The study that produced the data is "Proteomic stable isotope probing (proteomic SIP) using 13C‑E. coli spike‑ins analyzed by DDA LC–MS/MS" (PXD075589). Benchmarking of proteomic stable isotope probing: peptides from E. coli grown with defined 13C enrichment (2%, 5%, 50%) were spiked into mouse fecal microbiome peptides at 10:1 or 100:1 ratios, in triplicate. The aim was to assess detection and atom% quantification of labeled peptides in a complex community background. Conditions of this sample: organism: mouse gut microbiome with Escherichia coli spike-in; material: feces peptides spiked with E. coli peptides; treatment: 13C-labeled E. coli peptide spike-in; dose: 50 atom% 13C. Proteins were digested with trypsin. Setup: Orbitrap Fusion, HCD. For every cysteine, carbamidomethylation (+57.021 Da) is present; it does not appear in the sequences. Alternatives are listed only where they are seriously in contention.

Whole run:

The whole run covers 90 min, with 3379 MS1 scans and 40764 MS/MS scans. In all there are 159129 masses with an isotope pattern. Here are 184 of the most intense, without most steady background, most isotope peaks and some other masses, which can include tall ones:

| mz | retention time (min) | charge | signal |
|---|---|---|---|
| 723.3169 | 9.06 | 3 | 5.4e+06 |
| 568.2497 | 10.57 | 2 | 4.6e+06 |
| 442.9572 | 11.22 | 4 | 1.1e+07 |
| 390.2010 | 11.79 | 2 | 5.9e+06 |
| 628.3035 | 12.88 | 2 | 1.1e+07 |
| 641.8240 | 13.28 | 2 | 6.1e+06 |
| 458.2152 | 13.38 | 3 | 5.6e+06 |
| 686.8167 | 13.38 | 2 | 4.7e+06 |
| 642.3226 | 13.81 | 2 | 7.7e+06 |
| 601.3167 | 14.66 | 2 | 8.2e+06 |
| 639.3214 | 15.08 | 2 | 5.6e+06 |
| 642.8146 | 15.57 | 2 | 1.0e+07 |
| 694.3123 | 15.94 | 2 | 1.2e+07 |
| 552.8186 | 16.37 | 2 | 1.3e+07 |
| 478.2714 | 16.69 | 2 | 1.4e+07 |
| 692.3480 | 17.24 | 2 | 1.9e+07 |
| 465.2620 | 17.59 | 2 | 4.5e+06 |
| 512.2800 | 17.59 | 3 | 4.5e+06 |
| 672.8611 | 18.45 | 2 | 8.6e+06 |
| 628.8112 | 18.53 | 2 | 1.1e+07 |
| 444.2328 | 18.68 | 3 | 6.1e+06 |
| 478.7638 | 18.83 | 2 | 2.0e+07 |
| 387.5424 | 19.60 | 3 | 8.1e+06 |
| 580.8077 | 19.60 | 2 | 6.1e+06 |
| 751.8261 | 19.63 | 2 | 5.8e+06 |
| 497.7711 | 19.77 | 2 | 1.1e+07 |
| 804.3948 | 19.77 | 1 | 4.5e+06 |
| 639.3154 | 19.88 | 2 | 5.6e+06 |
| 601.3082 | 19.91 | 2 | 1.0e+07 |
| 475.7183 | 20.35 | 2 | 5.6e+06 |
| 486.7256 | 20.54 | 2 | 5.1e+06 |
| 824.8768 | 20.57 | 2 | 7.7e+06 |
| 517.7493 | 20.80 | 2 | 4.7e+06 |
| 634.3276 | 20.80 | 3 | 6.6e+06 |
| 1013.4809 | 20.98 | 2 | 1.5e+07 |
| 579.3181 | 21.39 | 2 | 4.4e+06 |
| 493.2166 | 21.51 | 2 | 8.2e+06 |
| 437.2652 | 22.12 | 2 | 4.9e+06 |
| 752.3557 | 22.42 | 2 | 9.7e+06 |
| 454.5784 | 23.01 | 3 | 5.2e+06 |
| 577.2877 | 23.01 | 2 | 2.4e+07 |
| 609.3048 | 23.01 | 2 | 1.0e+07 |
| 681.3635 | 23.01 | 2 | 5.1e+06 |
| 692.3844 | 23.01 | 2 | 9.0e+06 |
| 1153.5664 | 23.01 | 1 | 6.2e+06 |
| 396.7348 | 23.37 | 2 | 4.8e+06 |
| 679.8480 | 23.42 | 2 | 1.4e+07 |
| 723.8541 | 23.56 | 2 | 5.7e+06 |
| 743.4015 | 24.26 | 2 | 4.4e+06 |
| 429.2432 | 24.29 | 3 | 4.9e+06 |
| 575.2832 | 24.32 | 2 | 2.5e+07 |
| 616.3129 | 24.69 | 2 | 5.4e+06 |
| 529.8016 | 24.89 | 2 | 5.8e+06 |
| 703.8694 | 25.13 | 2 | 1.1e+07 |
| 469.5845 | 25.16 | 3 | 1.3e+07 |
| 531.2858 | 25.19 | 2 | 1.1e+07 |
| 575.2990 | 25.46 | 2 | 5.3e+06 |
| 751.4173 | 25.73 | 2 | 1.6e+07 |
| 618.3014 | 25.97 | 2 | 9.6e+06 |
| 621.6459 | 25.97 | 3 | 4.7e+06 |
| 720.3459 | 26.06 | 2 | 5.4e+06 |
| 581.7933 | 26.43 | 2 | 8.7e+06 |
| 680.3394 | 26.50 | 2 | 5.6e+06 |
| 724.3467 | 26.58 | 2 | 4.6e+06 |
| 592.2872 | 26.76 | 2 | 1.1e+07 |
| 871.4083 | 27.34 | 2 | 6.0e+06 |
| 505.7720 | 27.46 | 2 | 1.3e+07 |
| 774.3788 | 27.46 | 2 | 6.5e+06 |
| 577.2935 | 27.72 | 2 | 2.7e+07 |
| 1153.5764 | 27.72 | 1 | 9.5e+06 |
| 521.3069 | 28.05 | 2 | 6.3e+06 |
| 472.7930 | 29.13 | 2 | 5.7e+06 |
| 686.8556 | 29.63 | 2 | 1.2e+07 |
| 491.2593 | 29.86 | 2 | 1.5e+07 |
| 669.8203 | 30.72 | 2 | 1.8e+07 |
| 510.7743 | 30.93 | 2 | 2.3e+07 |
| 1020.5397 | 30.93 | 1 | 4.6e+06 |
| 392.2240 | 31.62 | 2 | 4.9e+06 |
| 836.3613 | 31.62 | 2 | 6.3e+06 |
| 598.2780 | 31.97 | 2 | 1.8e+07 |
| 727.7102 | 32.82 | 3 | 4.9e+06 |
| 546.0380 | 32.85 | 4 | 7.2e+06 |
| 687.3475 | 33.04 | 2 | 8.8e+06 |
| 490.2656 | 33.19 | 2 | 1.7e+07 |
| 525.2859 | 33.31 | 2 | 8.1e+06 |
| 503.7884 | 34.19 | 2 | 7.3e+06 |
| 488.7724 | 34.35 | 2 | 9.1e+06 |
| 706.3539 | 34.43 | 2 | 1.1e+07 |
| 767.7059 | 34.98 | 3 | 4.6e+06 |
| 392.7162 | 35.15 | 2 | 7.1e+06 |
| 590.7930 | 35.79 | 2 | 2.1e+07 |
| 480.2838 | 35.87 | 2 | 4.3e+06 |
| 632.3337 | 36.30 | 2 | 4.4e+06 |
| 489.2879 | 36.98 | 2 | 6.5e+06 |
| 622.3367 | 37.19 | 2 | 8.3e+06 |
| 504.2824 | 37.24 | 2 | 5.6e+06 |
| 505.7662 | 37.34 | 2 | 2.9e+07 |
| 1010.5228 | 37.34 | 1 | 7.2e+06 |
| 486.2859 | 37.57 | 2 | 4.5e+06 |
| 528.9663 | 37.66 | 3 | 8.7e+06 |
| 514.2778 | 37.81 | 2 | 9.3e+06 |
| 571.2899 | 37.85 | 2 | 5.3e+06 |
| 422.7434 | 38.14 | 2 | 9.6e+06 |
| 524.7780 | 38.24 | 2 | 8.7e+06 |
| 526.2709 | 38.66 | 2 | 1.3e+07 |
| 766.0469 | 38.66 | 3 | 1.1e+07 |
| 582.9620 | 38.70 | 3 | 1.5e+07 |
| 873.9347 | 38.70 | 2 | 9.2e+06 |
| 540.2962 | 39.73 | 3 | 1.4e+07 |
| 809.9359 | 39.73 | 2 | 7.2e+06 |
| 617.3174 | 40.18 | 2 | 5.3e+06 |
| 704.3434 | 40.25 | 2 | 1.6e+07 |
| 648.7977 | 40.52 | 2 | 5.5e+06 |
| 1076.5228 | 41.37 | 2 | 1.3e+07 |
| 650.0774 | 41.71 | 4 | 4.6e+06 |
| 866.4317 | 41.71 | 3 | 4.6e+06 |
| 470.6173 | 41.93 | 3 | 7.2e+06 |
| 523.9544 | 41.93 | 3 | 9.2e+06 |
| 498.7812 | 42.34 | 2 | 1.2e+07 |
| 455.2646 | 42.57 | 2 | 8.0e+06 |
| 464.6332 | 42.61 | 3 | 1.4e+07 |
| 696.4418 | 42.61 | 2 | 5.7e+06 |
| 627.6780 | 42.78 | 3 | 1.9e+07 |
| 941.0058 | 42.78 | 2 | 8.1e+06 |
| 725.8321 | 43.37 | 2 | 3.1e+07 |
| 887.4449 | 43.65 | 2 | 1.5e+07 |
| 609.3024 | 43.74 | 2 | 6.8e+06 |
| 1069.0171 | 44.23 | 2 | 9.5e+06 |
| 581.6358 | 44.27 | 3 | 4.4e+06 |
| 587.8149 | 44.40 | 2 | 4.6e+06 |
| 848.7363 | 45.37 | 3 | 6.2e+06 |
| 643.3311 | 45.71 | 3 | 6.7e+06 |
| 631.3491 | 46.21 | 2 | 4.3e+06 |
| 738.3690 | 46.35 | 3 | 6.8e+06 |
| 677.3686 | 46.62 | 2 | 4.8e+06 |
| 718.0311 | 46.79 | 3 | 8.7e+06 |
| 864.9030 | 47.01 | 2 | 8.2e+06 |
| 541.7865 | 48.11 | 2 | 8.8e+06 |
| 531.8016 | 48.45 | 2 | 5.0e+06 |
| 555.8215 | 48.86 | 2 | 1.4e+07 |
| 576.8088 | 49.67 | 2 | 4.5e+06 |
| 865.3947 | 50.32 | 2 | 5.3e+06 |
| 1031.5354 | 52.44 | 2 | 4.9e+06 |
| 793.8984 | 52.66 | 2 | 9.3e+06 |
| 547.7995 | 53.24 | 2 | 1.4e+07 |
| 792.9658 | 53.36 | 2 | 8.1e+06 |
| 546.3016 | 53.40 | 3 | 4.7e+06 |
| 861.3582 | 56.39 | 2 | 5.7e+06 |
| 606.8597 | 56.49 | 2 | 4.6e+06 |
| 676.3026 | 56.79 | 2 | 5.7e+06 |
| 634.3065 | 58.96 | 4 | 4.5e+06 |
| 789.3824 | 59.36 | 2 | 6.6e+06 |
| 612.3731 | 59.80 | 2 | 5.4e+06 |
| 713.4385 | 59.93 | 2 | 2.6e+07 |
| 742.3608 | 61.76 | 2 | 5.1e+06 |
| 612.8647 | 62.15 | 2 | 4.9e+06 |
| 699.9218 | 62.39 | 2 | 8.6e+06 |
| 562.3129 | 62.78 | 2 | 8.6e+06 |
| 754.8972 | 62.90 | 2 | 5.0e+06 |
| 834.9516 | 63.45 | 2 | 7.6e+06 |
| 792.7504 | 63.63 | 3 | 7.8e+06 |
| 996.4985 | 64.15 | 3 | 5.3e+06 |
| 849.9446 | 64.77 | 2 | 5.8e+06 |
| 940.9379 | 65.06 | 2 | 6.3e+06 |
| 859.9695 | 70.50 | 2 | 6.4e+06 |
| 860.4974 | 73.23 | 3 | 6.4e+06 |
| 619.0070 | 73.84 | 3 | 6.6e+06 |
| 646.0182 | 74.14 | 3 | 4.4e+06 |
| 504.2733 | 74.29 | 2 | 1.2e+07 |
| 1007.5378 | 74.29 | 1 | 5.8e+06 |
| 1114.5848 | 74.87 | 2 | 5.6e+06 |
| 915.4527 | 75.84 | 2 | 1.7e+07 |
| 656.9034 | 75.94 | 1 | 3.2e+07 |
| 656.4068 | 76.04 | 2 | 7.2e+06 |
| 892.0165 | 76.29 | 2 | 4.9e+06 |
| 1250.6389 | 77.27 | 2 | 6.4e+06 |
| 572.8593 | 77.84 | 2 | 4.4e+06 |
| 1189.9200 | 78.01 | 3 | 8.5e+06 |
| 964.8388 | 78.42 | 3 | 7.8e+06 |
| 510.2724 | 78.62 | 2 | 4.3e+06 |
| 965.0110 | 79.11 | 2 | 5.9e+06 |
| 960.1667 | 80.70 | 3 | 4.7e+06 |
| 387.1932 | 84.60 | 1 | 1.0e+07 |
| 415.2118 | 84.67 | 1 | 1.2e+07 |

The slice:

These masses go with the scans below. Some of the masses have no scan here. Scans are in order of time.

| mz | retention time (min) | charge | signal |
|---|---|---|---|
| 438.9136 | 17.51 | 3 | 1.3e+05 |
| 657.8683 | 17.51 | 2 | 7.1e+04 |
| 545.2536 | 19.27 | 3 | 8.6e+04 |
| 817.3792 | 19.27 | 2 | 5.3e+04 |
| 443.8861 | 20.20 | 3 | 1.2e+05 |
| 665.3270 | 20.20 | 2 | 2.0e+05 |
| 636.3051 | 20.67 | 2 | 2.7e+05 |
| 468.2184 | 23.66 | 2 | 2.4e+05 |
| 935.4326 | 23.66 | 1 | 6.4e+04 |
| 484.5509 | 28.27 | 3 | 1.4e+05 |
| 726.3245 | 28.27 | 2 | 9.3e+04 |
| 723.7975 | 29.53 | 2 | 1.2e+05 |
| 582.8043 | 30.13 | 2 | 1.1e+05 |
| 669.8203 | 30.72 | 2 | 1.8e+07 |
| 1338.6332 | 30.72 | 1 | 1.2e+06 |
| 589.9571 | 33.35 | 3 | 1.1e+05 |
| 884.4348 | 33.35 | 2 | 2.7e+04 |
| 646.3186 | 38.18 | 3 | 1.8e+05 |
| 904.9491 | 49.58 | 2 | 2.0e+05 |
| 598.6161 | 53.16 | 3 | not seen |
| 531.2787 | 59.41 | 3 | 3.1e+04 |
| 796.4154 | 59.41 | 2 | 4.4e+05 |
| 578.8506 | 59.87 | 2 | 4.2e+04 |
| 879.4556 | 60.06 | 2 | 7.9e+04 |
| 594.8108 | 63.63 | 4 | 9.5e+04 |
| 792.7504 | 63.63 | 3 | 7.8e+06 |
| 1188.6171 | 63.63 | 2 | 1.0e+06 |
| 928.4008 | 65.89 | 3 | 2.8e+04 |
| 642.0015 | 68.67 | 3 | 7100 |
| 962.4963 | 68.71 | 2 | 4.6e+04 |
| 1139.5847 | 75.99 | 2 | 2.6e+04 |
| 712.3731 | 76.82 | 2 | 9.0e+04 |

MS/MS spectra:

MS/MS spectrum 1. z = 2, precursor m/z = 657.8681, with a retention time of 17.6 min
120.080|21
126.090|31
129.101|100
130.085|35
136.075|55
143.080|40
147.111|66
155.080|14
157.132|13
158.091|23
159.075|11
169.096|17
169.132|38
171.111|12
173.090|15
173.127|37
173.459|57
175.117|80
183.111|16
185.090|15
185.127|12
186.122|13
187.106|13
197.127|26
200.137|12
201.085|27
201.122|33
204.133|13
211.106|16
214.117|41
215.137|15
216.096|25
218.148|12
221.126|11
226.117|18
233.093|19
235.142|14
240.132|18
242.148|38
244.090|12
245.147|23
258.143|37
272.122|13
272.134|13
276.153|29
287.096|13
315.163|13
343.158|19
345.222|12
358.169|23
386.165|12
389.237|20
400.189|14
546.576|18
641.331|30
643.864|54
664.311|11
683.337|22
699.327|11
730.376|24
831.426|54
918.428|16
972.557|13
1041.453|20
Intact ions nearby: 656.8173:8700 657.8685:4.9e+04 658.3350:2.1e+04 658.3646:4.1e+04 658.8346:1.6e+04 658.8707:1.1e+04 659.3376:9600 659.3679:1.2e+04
Annotation: 147.111: y1 +K | 276.153: y2 +E | 389.237: y3 +L | 972.557: y9 | 143.080: b2 +AA | 214.117: b3 +A | 343.158: b4 +E | 129.101: y1-H2O | 130.085: y1-NH3 | 258.143: y2-H2O | 186.122: a3 | 315.163: a4
Interpretation: AAAEADKVAVLEK (confidence 99%)

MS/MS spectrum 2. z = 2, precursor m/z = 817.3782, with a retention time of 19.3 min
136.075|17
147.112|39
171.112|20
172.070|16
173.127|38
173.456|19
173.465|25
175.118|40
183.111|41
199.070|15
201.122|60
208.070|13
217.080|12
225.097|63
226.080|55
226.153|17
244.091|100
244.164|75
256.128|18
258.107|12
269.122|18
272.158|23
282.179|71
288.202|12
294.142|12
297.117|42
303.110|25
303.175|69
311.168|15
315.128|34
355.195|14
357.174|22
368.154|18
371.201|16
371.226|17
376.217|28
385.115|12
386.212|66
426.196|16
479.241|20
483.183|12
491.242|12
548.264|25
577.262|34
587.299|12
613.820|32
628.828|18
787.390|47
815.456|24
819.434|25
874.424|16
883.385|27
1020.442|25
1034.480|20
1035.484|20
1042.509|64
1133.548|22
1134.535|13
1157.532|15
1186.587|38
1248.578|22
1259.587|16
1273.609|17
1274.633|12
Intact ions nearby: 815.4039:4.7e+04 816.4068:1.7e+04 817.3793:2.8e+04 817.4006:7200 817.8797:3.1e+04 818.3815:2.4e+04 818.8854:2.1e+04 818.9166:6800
Annotation: 147.112: y1 +K | 244.164: y2 +P | 1034.480: y8 | 1133.548: y9 +V | 1248.578: y10 +D | 244.091: b2 +EN | 315.128: b3 +A | 226.153: y2-H2O | 226.080: b2-H2O | 297.117: b3-H2O | 368.154: b4-H2O | 483.183: b5-H2O | 258.107: int(AAD) | 357.174: int(AADV) | 1035.484: y8 isotope
Interpretation: ENAADVDENERFPK (confidence 99%)

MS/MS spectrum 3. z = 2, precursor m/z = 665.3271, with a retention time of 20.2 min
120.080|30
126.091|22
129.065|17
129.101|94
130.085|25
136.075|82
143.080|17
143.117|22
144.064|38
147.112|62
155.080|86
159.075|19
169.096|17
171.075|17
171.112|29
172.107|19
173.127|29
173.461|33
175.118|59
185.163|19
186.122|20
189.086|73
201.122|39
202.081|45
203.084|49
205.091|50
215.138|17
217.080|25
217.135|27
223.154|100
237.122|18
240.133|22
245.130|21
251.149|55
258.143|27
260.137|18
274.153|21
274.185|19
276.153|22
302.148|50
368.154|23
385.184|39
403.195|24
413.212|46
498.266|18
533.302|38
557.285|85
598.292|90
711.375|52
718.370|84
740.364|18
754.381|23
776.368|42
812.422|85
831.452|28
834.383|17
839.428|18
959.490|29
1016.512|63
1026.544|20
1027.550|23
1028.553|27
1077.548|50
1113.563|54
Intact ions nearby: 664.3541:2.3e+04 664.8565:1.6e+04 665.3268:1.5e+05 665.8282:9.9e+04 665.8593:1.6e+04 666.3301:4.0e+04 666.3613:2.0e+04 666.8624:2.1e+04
Annotation: 147.112: y1 +K | 276.153: y2 +E | 413.212: y3 +H | 598.292: y5 +GQ | 711.375: y6 +I | 812.422: y7 +T | 959.490: y8 +F | 1016.512: y9 +G | 1113.563: y10 +P | 557.285: y10++ | 217.080: b2 +DT | 129.101: y1-H2O | 130.085: y1-NH3 | 258.143: y2-H2O | 189.086: a2 | 302.148: int(PGF) | 403.195: int(TPGF) | 120.080: F immonium
Interpretation: DTPGFTIGQHEK (confidence 99%)
Apparently also in the isolation window: AAAGNIIPSSTGAAK (2+), giving 143.080: b2 | 385.184: b5 | 498.266: b6 | 718.370: y8 | 831.452: y9

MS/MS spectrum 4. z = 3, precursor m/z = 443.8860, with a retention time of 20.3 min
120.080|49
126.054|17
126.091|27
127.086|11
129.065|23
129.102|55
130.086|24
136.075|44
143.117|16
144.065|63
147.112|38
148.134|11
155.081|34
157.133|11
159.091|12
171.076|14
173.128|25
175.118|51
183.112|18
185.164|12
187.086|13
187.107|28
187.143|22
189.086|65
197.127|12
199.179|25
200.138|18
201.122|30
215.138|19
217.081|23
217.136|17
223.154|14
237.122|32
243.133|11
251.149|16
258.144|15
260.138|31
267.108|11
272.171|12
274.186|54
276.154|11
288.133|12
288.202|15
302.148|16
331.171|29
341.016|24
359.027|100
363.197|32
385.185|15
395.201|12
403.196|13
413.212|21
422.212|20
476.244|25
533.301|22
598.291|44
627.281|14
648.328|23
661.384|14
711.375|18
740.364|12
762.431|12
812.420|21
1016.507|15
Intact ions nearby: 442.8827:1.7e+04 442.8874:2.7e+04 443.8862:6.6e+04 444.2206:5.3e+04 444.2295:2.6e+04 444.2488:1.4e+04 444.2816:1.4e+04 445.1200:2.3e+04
The same neutral mass as scan 3, in a different charge state and at about the same time. Recurring here: that scan's b2, y1, y2, y3, y5, y6, y7 and y9.
Annotation: 147.112: y1 +K | 276.154: y2 +E | 413.212: y3 +H | 598.291: y5 +GQ | 711.375: y6 +I | 812.420: y7 +T | 1016.507: y9 +GF | 217.081: b2 +DT | 129.102: y1-H2O | 130.086: y1-NH3 | 258.144: y2-H2O | 395.201: y3-H2O | 189.086: a2 | 302.148: int(PGF) | 403.196: int(TPGF) | 120.080: F immonium
Interpretation: DTPGFTIGQHEK (confidence 99%)

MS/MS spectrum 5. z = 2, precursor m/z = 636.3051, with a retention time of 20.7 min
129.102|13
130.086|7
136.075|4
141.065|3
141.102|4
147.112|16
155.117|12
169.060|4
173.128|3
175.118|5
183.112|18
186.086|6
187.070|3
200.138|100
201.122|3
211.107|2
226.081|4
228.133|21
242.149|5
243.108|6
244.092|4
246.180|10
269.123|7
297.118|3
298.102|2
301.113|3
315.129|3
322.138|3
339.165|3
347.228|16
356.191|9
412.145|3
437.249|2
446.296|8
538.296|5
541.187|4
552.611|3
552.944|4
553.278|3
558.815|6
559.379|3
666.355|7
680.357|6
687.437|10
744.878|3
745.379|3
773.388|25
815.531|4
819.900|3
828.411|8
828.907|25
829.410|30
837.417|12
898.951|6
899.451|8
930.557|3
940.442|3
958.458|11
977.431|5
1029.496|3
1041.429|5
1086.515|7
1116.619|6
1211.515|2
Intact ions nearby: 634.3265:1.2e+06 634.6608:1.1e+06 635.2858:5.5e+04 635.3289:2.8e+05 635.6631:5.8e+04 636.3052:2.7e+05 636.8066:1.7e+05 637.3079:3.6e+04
Annotation: 175.118: y1 +R | 437.249: y3 +YV | 538.296: y4 +T | 666.355: y5 +Q | 829.410: y6 +Y | 958.458: y7 +E | 1029.496: y8 +A | 1086.515: y9 +G | 186.086: b2 +AN | 243.108: b3 +G | 940.442: y7-H2O | 169.060: b2-NH3 | 226.081: b3-NH3 | 297.118: b4-NH3 | 136.075: Y immonium
Interpretation: ANGAEYQTYVR (confidence 99%)

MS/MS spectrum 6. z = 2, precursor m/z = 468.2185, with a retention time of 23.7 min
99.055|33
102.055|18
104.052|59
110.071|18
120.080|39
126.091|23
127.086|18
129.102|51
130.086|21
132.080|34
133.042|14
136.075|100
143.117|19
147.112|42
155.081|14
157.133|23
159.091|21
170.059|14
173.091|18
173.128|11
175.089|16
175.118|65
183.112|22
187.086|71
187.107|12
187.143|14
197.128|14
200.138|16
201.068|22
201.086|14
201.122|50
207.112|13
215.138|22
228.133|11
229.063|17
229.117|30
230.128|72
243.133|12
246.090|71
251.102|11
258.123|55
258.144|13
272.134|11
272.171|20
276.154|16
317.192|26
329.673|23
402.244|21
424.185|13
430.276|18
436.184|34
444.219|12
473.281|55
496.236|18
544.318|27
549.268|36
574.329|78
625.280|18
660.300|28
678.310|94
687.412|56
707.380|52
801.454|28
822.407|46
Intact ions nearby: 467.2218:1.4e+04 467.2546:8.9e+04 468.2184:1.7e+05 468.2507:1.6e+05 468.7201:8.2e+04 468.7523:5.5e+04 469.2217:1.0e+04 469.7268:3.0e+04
Annotation: 147.112: y1 +K | 276.154: y2 +E | 436.184: y3 +C | 549.268: y4 +I | 678.310: y5 +E | 258.123: b2 +AW | 129.102: y1-H2O | 130.086: y1-NH3 | 258.144: y2-H2O | 660.300: y5-H2O | 424.185: y6-NH3++ | 230.128: a2 | 102.055: E immonium | 133.042: C(cam) immonium | 159.091: W immonium
Interpretation: AWEICEK (confidence 98%)

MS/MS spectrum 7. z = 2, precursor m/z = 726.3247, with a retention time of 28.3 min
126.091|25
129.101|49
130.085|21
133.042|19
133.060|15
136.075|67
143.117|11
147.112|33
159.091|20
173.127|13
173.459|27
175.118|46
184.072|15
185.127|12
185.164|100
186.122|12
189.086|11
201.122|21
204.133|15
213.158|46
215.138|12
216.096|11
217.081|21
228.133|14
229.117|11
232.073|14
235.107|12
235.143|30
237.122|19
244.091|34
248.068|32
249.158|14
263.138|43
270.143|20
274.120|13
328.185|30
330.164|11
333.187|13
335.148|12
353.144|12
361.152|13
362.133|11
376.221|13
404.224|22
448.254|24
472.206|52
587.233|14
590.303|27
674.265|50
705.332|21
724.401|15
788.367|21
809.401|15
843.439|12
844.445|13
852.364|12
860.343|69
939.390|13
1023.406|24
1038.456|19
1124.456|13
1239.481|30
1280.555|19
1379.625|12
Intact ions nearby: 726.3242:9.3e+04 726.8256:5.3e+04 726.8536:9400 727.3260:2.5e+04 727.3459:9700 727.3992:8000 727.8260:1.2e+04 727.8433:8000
Annotation: 175.118: y1 +R | 335.148: y2 +C | 472.206: y3 +H | 587.233: y4 +D | 674.265: y5 +S | 860.343: y6 +W | 1023.406: y7 +Y | 1124.456: y8 +T | 1239.481: y9 +D | 213.158: b2 +VL | 328.185: b3 +D | 185.164: a2 | 330.164: int(LDT) | 133.042: C(cam) immonium | 136.075: Y immonium | 159.091: W immonium
Interpretation: VLDTYWSDHCR (confidence 99%)

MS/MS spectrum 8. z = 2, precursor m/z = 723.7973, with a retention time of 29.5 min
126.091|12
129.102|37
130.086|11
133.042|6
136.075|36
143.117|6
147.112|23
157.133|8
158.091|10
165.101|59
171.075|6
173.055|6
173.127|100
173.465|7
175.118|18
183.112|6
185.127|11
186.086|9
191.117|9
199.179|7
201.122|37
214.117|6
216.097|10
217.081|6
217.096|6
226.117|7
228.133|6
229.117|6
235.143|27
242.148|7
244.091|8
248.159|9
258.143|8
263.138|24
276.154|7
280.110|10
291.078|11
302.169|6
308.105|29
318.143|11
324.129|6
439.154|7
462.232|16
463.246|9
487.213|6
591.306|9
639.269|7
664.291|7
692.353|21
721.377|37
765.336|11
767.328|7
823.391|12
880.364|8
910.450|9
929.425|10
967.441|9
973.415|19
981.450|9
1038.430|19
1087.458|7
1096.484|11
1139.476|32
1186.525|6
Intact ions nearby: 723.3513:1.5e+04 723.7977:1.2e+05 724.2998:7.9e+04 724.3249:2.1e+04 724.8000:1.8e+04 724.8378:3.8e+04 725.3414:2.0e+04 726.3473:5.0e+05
Annotation: 147.112: y1 +K | 276.154: y2 +E | 462.232: y3 +W | 664.291: y5 +SD | 765.336: y6 +T | 880.364: y7 +D | 1038.430: y9 +GT | 1139.476: y10 +T | 308.105: b2 +FC | 129.102: y1-H2O | 130.086: y1-NH3 | 258.143: y2-H2O | 280.110: a2 | 133.042: C(cam) immonium
Interpretation: FCTGTDTSDWEK (confidence 99%)

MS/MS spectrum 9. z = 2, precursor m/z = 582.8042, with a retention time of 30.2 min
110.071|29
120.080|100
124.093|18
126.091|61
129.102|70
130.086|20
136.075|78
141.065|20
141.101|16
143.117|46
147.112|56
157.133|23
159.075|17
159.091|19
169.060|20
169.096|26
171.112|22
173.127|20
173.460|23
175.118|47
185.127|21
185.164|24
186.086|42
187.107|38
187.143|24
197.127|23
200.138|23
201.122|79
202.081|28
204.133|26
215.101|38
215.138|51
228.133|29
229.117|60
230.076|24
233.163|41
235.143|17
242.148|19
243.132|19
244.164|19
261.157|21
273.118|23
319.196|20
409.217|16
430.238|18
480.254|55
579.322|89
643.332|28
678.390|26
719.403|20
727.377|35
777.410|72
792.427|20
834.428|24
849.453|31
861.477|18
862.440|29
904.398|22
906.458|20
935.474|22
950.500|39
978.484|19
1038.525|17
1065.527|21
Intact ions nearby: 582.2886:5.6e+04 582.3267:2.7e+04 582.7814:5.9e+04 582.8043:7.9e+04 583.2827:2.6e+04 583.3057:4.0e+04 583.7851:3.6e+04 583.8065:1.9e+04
Annotation: 175.118: y1 +R | 409.217: y3 +FS | 480.254: y4 +A | 579.322: y5 +V | 678.390: y6 +V | 792.427: y7 +N | 849.453: y8 +G | 950.500: y9 +T | 1065.527: y10 +D | 215.101: b2 +VD | 187.107: a2 | 273.118: int(TGN) | 120.080: F immonium
Interpretation: VDTGNVVAFSR (confidence 99%)

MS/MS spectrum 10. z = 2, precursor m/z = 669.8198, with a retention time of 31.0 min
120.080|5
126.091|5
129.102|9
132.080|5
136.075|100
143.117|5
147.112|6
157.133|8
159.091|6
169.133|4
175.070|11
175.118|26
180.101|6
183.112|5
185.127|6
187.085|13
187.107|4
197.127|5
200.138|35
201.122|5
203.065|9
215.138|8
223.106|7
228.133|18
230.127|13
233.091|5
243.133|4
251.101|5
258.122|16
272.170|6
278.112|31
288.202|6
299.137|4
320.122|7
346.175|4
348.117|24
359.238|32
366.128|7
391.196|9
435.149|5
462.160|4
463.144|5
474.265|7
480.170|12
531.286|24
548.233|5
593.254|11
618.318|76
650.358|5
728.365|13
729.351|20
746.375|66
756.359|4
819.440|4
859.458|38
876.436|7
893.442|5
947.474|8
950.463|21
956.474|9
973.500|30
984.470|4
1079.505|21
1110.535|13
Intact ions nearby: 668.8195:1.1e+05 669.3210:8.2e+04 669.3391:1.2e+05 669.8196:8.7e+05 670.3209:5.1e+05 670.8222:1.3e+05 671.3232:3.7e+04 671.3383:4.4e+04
Annotation: 175.118: y1 +R | 288.202: y2 +L | 359.238: y3 +A | 474.265: y4 +D | 531.286: y5 +G | 618.318: y6 +S | 746.375: y7 +Q | 859.458: y8 +L | 973.500: y9 +N | 203.065: b2 +DS | 366.128: b3 +Y | 480.170: b4 +N | 593.254: b5 +L | 728.365: y7-H2O | 729.351: y7-NH3 | 956.474: y9-NH3 | 348.117: b3-H2O | 462.160: b4-H2O | 463.144: b4-NH3 | 175.070: a2 | 157.133: int(AL-CO) | 185.127: int(AL) | 200.138: int(NL-CO) | 223.106: int(SY-CO) | 228.133: int(NL) | 233.091: int(SY-H2O) | 251.101: int(SY) | 278.112: int(YN) | 391.196: int(YNL) | 136.075: Y immonium
Interpretation: DSYNLQSGDALR (confidence 99%)

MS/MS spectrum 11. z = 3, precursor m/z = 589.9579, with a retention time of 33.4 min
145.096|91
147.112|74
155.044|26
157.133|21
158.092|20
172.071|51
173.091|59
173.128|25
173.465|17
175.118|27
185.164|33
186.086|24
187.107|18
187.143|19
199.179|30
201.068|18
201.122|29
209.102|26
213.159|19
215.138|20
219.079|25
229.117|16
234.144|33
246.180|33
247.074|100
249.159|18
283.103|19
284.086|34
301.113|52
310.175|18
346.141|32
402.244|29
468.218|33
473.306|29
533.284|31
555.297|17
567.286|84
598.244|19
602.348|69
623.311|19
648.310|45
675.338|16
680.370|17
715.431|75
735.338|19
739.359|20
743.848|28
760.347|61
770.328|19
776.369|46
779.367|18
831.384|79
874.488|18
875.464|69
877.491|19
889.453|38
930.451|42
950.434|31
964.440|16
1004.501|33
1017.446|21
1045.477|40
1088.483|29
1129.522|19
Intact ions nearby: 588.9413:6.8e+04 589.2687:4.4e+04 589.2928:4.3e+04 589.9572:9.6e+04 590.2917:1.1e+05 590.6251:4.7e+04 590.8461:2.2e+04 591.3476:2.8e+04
Annotation: 147.112: y1 +K | 234.144: y2 +S | 739.359: y6 | 1017.446: y8 +DY | 1088.483: y9 +A | 209.102: b2 +HA | 468.218: b5 +STA | 567.286: b6 +V | 680.370: b7 +I
Interpretation: HASTAVIADYFDKDSK (confidence 99%)

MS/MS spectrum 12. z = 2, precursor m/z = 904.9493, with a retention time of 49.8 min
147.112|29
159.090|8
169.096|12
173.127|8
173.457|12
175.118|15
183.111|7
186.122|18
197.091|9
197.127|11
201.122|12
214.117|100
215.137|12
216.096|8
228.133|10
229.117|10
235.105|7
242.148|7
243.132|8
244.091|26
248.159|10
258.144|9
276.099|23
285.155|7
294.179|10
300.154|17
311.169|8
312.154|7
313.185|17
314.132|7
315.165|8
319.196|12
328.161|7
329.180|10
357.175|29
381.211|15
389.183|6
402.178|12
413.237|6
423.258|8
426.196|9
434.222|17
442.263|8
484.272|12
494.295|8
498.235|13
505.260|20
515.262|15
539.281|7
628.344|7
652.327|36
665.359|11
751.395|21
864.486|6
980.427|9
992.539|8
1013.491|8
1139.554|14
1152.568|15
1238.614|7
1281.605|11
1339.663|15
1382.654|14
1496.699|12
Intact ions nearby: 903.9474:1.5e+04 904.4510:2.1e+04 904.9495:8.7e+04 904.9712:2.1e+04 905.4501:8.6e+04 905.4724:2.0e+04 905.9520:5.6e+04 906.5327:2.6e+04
Annotation: 147.112: y1 +K | 248.159: y2 +T | 319.196: y3 +A | 434.222: y4 +D | 505.260: y5 +A | 652.327: y6 +F | 751.395: y7 +V | 864.486: y8 +I | 992.539: y9 +Q | 1152.568: y10 +C | 1281.605: y11 +E | 1382.654: y12 +T | 1496.699: y13 +N | 214.117: b2 +VN | 313.185: b3 +V | 197.091: b2-NH3 | 1139.554: b10-H2O | 186.122: a2 | 216.096: int(NT) | 242.148: int(QI) | 315.165: int(VNT) | 328.161: int(NVN) | 402.178: int(CQI)
Interpretation: VNVNTECQIVFADATK (confidence 99%)

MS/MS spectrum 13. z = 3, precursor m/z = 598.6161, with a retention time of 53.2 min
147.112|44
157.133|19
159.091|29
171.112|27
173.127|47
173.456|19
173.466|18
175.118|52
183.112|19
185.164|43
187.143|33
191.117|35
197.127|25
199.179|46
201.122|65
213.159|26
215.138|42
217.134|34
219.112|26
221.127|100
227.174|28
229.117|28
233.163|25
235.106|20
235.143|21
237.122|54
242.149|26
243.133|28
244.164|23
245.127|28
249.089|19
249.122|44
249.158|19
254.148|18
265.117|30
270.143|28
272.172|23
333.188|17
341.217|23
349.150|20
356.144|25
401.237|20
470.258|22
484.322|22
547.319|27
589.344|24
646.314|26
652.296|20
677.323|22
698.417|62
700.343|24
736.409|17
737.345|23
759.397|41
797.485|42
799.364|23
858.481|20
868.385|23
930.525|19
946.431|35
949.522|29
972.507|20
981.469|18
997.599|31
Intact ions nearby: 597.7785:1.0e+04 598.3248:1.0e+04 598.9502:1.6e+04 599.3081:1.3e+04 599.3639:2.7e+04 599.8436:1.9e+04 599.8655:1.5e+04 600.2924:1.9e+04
Annotation: nothing assigned
Interpretation: none found

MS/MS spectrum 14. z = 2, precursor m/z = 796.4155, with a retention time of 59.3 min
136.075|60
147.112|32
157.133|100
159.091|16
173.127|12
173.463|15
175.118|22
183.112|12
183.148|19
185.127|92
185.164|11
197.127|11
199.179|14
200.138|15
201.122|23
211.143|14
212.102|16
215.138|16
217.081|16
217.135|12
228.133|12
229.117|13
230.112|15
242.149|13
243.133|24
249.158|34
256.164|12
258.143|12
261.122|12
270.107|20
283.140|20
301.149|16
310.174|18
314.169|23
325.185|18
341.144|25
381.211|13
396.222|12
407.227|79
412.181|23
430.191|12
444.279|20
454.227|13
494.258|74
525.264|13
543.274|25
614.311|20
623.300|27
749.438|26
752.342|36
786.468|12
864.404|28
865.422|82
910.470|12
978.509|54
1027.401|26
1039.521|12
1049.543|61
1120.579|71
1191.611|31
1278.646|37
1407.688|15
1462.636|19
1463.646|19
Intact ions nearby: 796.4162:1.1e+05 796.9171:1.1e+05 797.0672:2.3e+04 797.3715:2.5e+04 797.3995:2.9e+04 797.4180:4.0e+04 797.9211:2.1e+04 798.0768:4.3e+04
Annotation: 147.112: y1 +K | 310.174: y2 +Y | 407.227: y3 +P | 494.258: y4 +S | 623.300: y5 +E | 752.342: y6 +E | 865.422: y7 +L | 978.509: y8 +L | 1049.543: y9 +A | 1120.579: y10 +A | 1191.611: y11 +A | 1278.646: y12 +S | 1407.688: y13 +E | 185.127: b2 +AL | 314.169: b3 +E | 543.274: b6 +SAA | 614.311: b7 +A | 454.227: b5-H2O | 525.264: b6-H2O | 157.133: a2 | 212.102: int(SAA-H2O) | 215.138: int(LE-CO) | 217.081: int(ES) | 230.112: int(SAA) | 243.133: int(LE) | 256.164: int(AAL) | 261.122: int(PY) | 301.149: int(SAAA) | 136.075: Y immonium
Interpretation: ALESAAALLEESPYK (confidence 99%)

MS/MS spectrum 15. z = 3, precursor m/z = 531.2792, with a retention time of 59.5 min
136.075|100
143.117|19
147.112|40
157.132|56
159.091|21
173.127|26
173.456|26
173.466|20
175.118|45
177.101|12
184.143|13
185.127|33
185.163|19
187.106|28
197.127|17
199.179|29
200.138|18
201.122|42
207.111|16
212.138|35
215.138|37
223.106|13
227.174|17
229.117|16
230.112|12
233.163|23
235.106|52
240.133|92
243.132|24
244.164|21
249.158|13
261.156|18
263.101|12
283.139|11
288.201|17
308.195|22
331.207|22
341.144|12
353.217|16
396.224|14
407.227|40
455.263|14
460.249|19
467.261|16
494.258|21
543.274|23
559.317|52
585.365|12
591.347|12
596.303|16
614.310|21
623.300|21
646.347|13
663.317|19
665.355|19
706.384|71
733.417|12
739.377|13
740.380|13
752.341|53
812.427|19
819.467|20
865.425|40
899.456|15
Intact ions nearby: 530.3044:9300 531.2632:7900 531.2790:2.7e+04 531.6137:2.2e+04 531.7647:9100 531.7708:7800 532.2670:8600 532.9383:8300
Same neutral mass as scan 14, in a different charge state and at about the same time. The peaks in common include scan 14's b6, b7, y1, y3, y4, y5, y6 and y7.
Annotation: 147.112: y1 +K | 407.227: y3 +PY | 494.258: y4 +S | 623.300: y5 +E | 752.341: y6 +E | 865.425: y7 +L | 185.127: b2 +AL | 543.274: b6 | 614.310: b7 +A | 596.303: b7-H2O | 157.132: a2 | 230.112: int(SAA) | 136.075: Y immonium
Interpretation: ALESAAALLEESPYK (confidence 99%)

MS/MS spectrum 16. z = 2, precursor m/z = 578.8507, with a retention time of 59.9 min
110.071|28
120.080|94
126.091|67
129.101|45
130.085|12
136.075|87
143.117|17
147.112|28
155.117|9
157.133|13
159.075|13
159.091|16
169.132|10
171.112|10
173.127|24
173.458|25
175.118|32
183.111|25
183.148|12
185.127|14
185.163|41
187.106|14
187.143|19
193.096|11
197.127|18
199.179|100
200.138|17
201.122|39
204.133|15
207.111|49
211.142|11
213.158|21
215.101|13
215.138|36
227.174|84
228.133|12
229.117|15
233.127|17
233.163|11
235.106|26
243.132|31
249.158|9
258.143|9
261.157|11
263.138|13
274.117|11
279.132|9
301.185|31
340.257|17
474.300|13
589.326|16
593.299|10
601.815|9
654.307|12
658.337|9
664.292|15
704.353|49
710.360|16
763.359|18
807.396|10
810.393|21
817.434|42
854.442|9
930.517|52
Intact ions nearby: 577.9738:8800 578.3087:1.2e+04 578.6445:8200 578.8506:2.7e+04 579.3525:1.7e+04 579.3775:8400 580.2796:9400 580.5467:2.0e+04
Annotation: 175.118: y1 +R | 474.300: y4 +SIV | 589.326: y5 +D | 704.353: y6 +D | 817.434: y7 +I | 930.517: y8 +L | 227.174: b2 +LL | 340.257: b3 +L | 199.179: a2
Interpretation: LLLIDDSIVR (confidence 85%); else IIIISAPSGTGK (confidence 10%)

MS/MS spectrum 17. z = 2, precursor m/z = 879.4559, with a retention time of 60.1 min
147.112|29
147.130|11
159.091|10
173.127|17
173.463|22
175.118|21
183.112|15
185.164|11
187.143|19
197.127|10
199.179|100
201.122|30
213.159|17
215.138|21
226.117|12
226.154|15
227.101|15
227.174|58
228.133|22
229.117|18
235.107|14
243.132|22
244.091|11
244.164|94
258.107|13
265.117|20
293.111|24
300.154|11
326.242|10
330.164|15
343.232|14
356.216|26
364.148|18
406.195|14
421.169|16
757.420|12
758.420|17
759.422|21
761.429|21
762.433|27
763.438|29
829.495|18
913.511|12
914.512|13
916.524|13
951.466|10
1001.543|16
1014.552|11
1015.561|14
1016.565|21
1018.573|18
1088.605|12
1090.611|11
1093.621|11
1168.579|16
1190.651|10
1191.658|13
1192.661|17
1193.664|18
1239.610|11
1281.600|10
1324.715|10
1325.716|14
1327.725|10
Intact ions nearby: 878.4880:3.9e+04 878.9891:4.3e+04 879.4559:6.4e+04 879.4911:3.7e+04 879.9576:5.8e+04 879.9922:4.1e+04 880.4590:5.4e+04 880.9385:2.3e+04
Annotation: 147.112: y1 +K | 244.164: y2 +P | 343.232: y3 +V | 1168.579: y9 | 1239.610: y10 +A | 227.174: b2 +LI | 356.216: b3 +E | 226.154: y2-H2O | 199.179: a2 | 364.148: int(EYA) | 406.195: int(IEY) | 421.169: int(YEQ)
Interpretation: LIEYAYEQYELVPK (confidence 99%)

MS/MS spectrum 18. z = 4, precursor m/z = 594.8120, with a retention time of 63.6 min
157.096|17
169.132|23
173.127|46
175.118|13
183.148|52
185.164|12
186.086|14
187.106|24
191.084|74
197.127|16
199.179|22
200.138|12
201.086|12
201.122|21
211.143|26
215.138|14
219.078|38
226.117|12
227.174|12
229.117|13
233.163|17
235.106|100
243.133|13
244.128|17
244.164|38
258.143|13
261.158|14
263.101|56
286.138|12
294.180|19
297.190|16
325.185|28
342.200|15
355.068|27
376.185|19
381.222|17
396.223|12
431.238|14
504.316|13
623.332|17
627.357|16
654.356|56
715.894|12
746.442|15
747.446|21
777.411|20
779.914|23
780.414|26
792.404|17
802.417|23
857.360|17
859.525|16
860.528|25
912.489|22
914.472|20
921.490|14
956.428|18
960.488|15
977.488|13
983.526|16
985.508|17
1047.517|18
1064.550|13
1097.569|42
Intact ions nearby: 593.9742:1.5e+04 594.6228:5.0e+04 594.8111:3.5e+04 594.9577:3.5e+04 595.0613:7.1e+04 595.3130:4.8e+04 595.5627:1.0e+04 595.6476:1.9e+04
Annotation: 244.164: y2 +PK | 381.222: y3 +H | 627.357: y5 +FV | 912.489: y8 +GDL | 983.526: y9 +A | 1097.569: y10 +N | 654.356: y12++ +PI | 157.096: b2 +GV | 286.138: b3 +E | 857.360: b8 | 956.428: b9 +V | 258.143: a3
Interpretation: GVEEGQEQVIPINAGDLFVHPK (confidence 99%)

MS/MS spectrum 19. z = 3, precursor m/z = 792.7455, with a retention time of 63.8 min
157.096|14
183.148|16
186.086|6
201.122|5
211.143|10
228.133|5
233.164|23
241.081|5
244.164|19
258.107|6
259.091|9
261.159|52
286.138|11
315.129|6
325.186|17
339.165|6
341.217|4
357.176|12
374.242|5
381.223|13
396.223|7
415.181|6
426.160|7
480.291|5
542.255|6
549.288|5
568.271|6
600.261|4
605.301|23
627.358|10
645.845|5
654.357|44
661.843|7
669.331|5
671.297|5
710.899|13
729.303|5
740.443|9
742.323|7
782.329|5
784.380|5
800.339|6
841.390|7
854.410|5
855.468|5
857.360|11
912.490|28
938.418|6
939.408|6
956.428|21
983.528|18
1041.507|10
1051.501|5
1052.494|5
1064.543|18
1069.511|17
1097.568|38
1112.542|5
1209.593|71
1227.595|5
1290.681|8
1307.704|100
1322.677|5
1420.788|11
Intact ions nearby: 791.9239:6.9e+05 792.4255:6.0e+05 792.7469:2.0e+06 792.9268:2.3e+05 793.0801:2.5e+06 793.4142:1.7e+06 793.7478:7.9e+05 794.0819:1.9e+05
The same neutral mass as scan 18, in a different charge state and at about the same time. Recurring here: scan 18's b9, y2, y3, y5, y8, y9, y10 and y12++.
Annotation: 244.164: y2 +PK | 381.223: y3 +H | 480.291: y4 +V | 627.358: y5 +F | 740.443: y6 +L | 855.468: y7 +D | 912.490: y8 +G | 983.528: y9 +A | 1097.568: y10 +N | 549.288: y10++ | 1307.704: y12 +PI | 654.357: y12++ | 1420.788: y13 +I | 710.899: y13++ | 157.096: b2 +GV | 286.138: b3 +E | 415.181: b4 +E | 600.261: b6 +GQ | 729.303: b7 +E | 857.360: b8 +Q | 956.428: b9 +V | 1069.511: b10 +I | 1290.681: y12-NH3 | 645.845: y12-NH3++ | 938.418: b9-H2O | 939.408: b9-NH3 | 1051.501: b10-H2O | 1052.494: b10-NH3 | 183.148: int(IP-CO) | 186.086: int(GQ) | 211.143: int(IP) | 228.133: int(QV) | 233.164: int(LF-CO) | 241.081: int(EE-H2O) | 258.107: int(QE) | 259.091: int(EE) | 261.159: int(LF) | 315.129: int(EGQ) | 325.186: int(PIN) | 339.165: int(EQV-H2O) | 341.217: int(QVI) | 357.176: int(EQV) | 396.223: int(PINA) | 568.271: int(PINAGD)
Interpretation: GVEEGQEQVIPINAGDLFVHPK (confidence 99%)

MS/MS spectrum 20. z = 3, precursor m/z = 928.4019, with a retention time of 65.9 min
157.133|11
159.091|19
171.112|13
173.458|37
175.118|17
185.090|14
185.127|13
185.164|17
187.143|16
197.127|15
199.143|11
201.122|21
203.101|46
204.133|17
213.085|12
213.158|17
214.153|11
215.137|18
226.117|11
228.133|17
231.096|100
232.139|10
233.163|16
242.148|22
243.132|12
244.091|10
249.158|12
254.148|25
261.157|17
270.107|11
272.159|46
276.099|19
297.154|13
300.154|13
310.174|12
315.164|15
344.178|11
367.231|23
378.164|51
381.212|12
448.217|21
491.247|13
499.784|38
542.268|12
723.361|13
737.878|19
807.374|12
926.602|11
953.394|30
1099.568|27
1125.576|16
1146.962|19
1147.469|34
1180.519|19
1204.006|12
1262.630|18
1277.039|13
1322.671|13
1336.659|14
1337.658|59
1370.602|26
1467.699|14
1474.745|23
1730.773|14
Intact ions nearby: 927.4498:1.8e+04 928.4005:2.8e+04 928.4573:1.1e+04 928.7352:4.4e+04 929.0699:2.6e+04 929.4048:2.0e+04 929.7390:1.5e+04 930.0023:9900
Annotation: 310.174: y2 +YK | 381.212: y3 +A | 1370.602: y11 | 1146.962: y18++ | 1277.039: y20++ +FL | 231.096: b2 +TE | 378.164: b3 +F | 491.247: b4 +L | 213.085: b2-H2O | 203.101: a2 | 1147.469: y18++ isotope
Interpretation: TEFLYMDNDHFPTEEEQFEAYK (confidence 90%)

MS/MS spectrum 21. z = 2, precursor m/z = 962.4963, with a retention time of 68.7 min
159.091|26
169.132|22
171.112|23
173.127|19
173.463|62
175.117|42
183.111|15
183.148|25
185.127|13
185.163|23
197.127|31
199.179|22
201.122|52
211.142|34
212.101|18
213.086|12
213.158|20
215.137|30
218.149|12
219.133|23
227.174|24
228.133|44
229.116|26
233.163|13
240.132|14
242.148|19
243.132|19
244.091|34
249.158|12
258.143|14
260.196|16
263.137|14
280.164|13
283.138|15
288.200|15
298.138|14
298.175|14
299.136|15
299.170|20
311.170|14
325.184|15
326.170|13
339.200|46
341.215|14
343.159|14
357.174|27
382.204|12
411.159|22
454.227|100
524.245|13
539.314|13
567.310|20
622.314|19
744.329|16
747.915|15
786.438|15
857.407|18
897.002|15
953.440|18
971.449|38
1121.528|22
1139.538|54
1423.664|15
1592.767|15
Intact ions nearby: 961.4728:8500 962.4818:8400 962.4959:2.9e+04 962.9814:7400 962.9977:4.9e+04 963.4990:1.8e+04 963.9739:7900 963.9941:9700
Annotation: 219.133: y2 +TV | 411.159: b4 | 524.245: b5 +I | 744.329: b7 +GY | 857.407: b8 +L | 971.449: b9 +N | 1139.538: b11 +PA | 1592.767: b15 | 201.122: y2-H2O | 953.440: b9-H2O | 1121.528: b11-H2O
Interpretation: ESGHIGYLNPAPLQDITV (confidence 90%)

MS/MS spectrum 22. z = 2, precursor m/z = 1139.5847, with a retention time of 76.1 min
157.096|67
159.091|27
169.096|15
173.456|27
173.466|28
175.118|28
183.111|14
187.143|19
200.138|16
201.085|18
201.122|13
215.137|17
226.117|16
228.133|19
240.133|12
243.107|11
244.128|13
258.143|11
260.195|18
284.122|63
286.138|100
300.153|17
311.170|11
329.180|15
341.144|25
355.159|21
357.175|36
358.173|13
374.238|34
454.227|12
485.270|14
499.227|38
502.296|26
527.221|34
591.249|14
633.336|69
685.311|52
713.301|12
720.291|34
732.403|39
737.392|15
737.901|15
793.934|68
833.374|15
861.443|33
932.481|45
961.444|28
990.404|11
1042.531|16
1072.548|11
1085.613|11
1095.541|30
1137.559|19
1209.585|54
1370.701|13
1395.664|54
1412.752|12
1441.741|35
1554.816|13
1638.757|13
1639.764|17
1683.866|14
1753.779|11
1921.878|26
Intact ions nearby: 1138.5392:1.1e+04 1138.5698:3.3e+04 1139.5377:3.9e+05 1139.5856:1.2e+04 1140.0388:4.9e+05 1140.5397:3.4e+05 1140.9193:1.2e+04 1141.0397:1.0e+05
Annotation: nothing assigned
Interpretation: no confident match

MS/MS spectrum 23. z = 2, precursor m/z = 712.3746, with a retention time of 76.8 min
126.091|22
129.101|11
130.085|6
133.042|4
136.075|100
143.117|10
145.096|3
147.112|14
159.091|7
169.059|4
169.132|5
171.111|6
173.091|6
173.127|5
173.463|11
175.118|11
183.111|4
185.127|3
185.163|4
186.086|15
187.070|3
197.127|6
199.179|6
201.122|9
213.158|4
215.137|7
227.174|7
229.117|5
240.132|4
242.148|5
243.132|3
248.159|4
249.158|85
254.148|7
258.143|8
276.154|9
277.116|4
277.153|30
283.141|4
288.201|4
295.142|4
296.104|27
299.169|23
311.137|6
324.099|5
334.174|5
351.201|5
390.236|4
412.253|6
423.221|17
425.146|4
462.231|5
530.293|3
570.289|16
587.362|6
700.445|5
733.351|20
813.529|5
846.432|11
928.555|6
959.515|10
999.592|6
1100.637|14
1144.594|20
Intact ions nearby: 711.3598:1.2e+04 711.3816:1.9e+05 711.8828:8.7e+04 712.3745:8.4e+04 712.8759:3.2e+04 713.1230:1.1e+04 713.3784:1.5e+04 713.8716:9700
Annotation: 175.118: y1 +R | 288.201: y2 +L | 587.362: y4 +WI | 700.445: y5 +L | 813.529: y6 +I | 928.555: y7 +D | 999.592: y8 +A | 1100.637: y9 +T | 324.099: b2 +CY | 425.146: b3 +T | 133.042: a1 | 296.104: a2 | 136.075: Y immonium | 159.091: W immonium
Interpretation: CYTADILWILR (confidence 99%)

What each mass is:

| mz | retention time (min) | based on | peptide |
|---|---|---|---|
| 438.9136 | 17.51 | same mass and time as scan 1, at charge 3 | AAAEADKVAVLEK |
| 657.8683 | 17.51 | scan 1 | AAAEADKVAVLEK |
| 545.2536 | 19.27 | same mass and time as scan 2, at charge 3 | ENAADVDENERFPK |
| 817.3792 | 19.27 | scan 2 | ENAADVDENERFPK |
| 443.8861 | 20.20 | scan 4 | DTPGFTIGQHEK |
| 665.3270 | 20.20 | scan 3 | DTPGFTIGQHEK |
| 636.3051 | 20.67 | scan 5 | ANGAEYQTYVR |
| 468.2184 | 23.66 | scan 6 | AWEICEK |
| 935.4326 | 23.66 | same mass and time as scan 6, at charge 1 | AWEICEK |
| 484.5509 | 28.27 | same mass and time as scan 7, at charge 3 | VLDTYWSDHCR |
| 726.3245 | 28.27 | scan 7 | VLDTYWSDHCR |
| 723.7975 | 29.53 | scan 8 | FCTGTDTSDWEK |
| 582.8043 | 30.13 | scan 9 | VDTGNVVAFSR |
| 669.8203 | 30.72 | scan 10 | DSYNLQSGDALR |
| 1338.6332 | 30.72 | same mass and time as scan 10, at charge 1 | DSYNLQSGDALR |
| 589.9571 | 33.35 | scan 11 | HASTAVIADYFDKDSK |
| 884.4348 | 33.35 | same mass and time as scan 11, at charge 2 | HASTAVIADYFDKDSK |
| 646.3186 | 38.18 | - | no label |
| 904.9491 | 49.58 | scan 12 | VNVNTECQIVFADATK |
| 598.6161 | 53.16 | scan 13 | no label |
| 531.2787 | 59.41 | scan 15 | ALESAAALLEESPYK |
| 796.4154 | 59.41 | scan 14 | ALESAAALLEESPYK |
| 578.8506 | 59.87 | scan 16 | LLLIDDSIVR |
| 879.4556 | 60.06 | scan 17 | LIEYAYEQYELVPK |
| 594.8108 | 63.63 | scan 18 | GVEEGQEQVIPINAGDLFVHPK |
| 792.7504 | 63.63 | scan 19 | GVEEGQEQVIPINAGDLFVHPK |
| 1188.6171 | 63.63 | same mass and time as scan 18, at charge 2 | GVEEGQEQVIPINAGDLFVHPK |
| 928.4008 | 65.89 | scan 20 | TEFLYMDNDHFPTEEEQFEAYK |
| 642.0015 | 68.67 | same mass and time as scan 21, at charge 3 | ESGHIGYLNPAPLQDITV |
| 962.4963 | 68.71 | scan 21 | ESGHIGYLNPAPLQDITV |
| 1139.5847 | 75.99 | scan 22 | no label |
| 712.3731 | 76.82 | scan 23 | CYTADILWILR |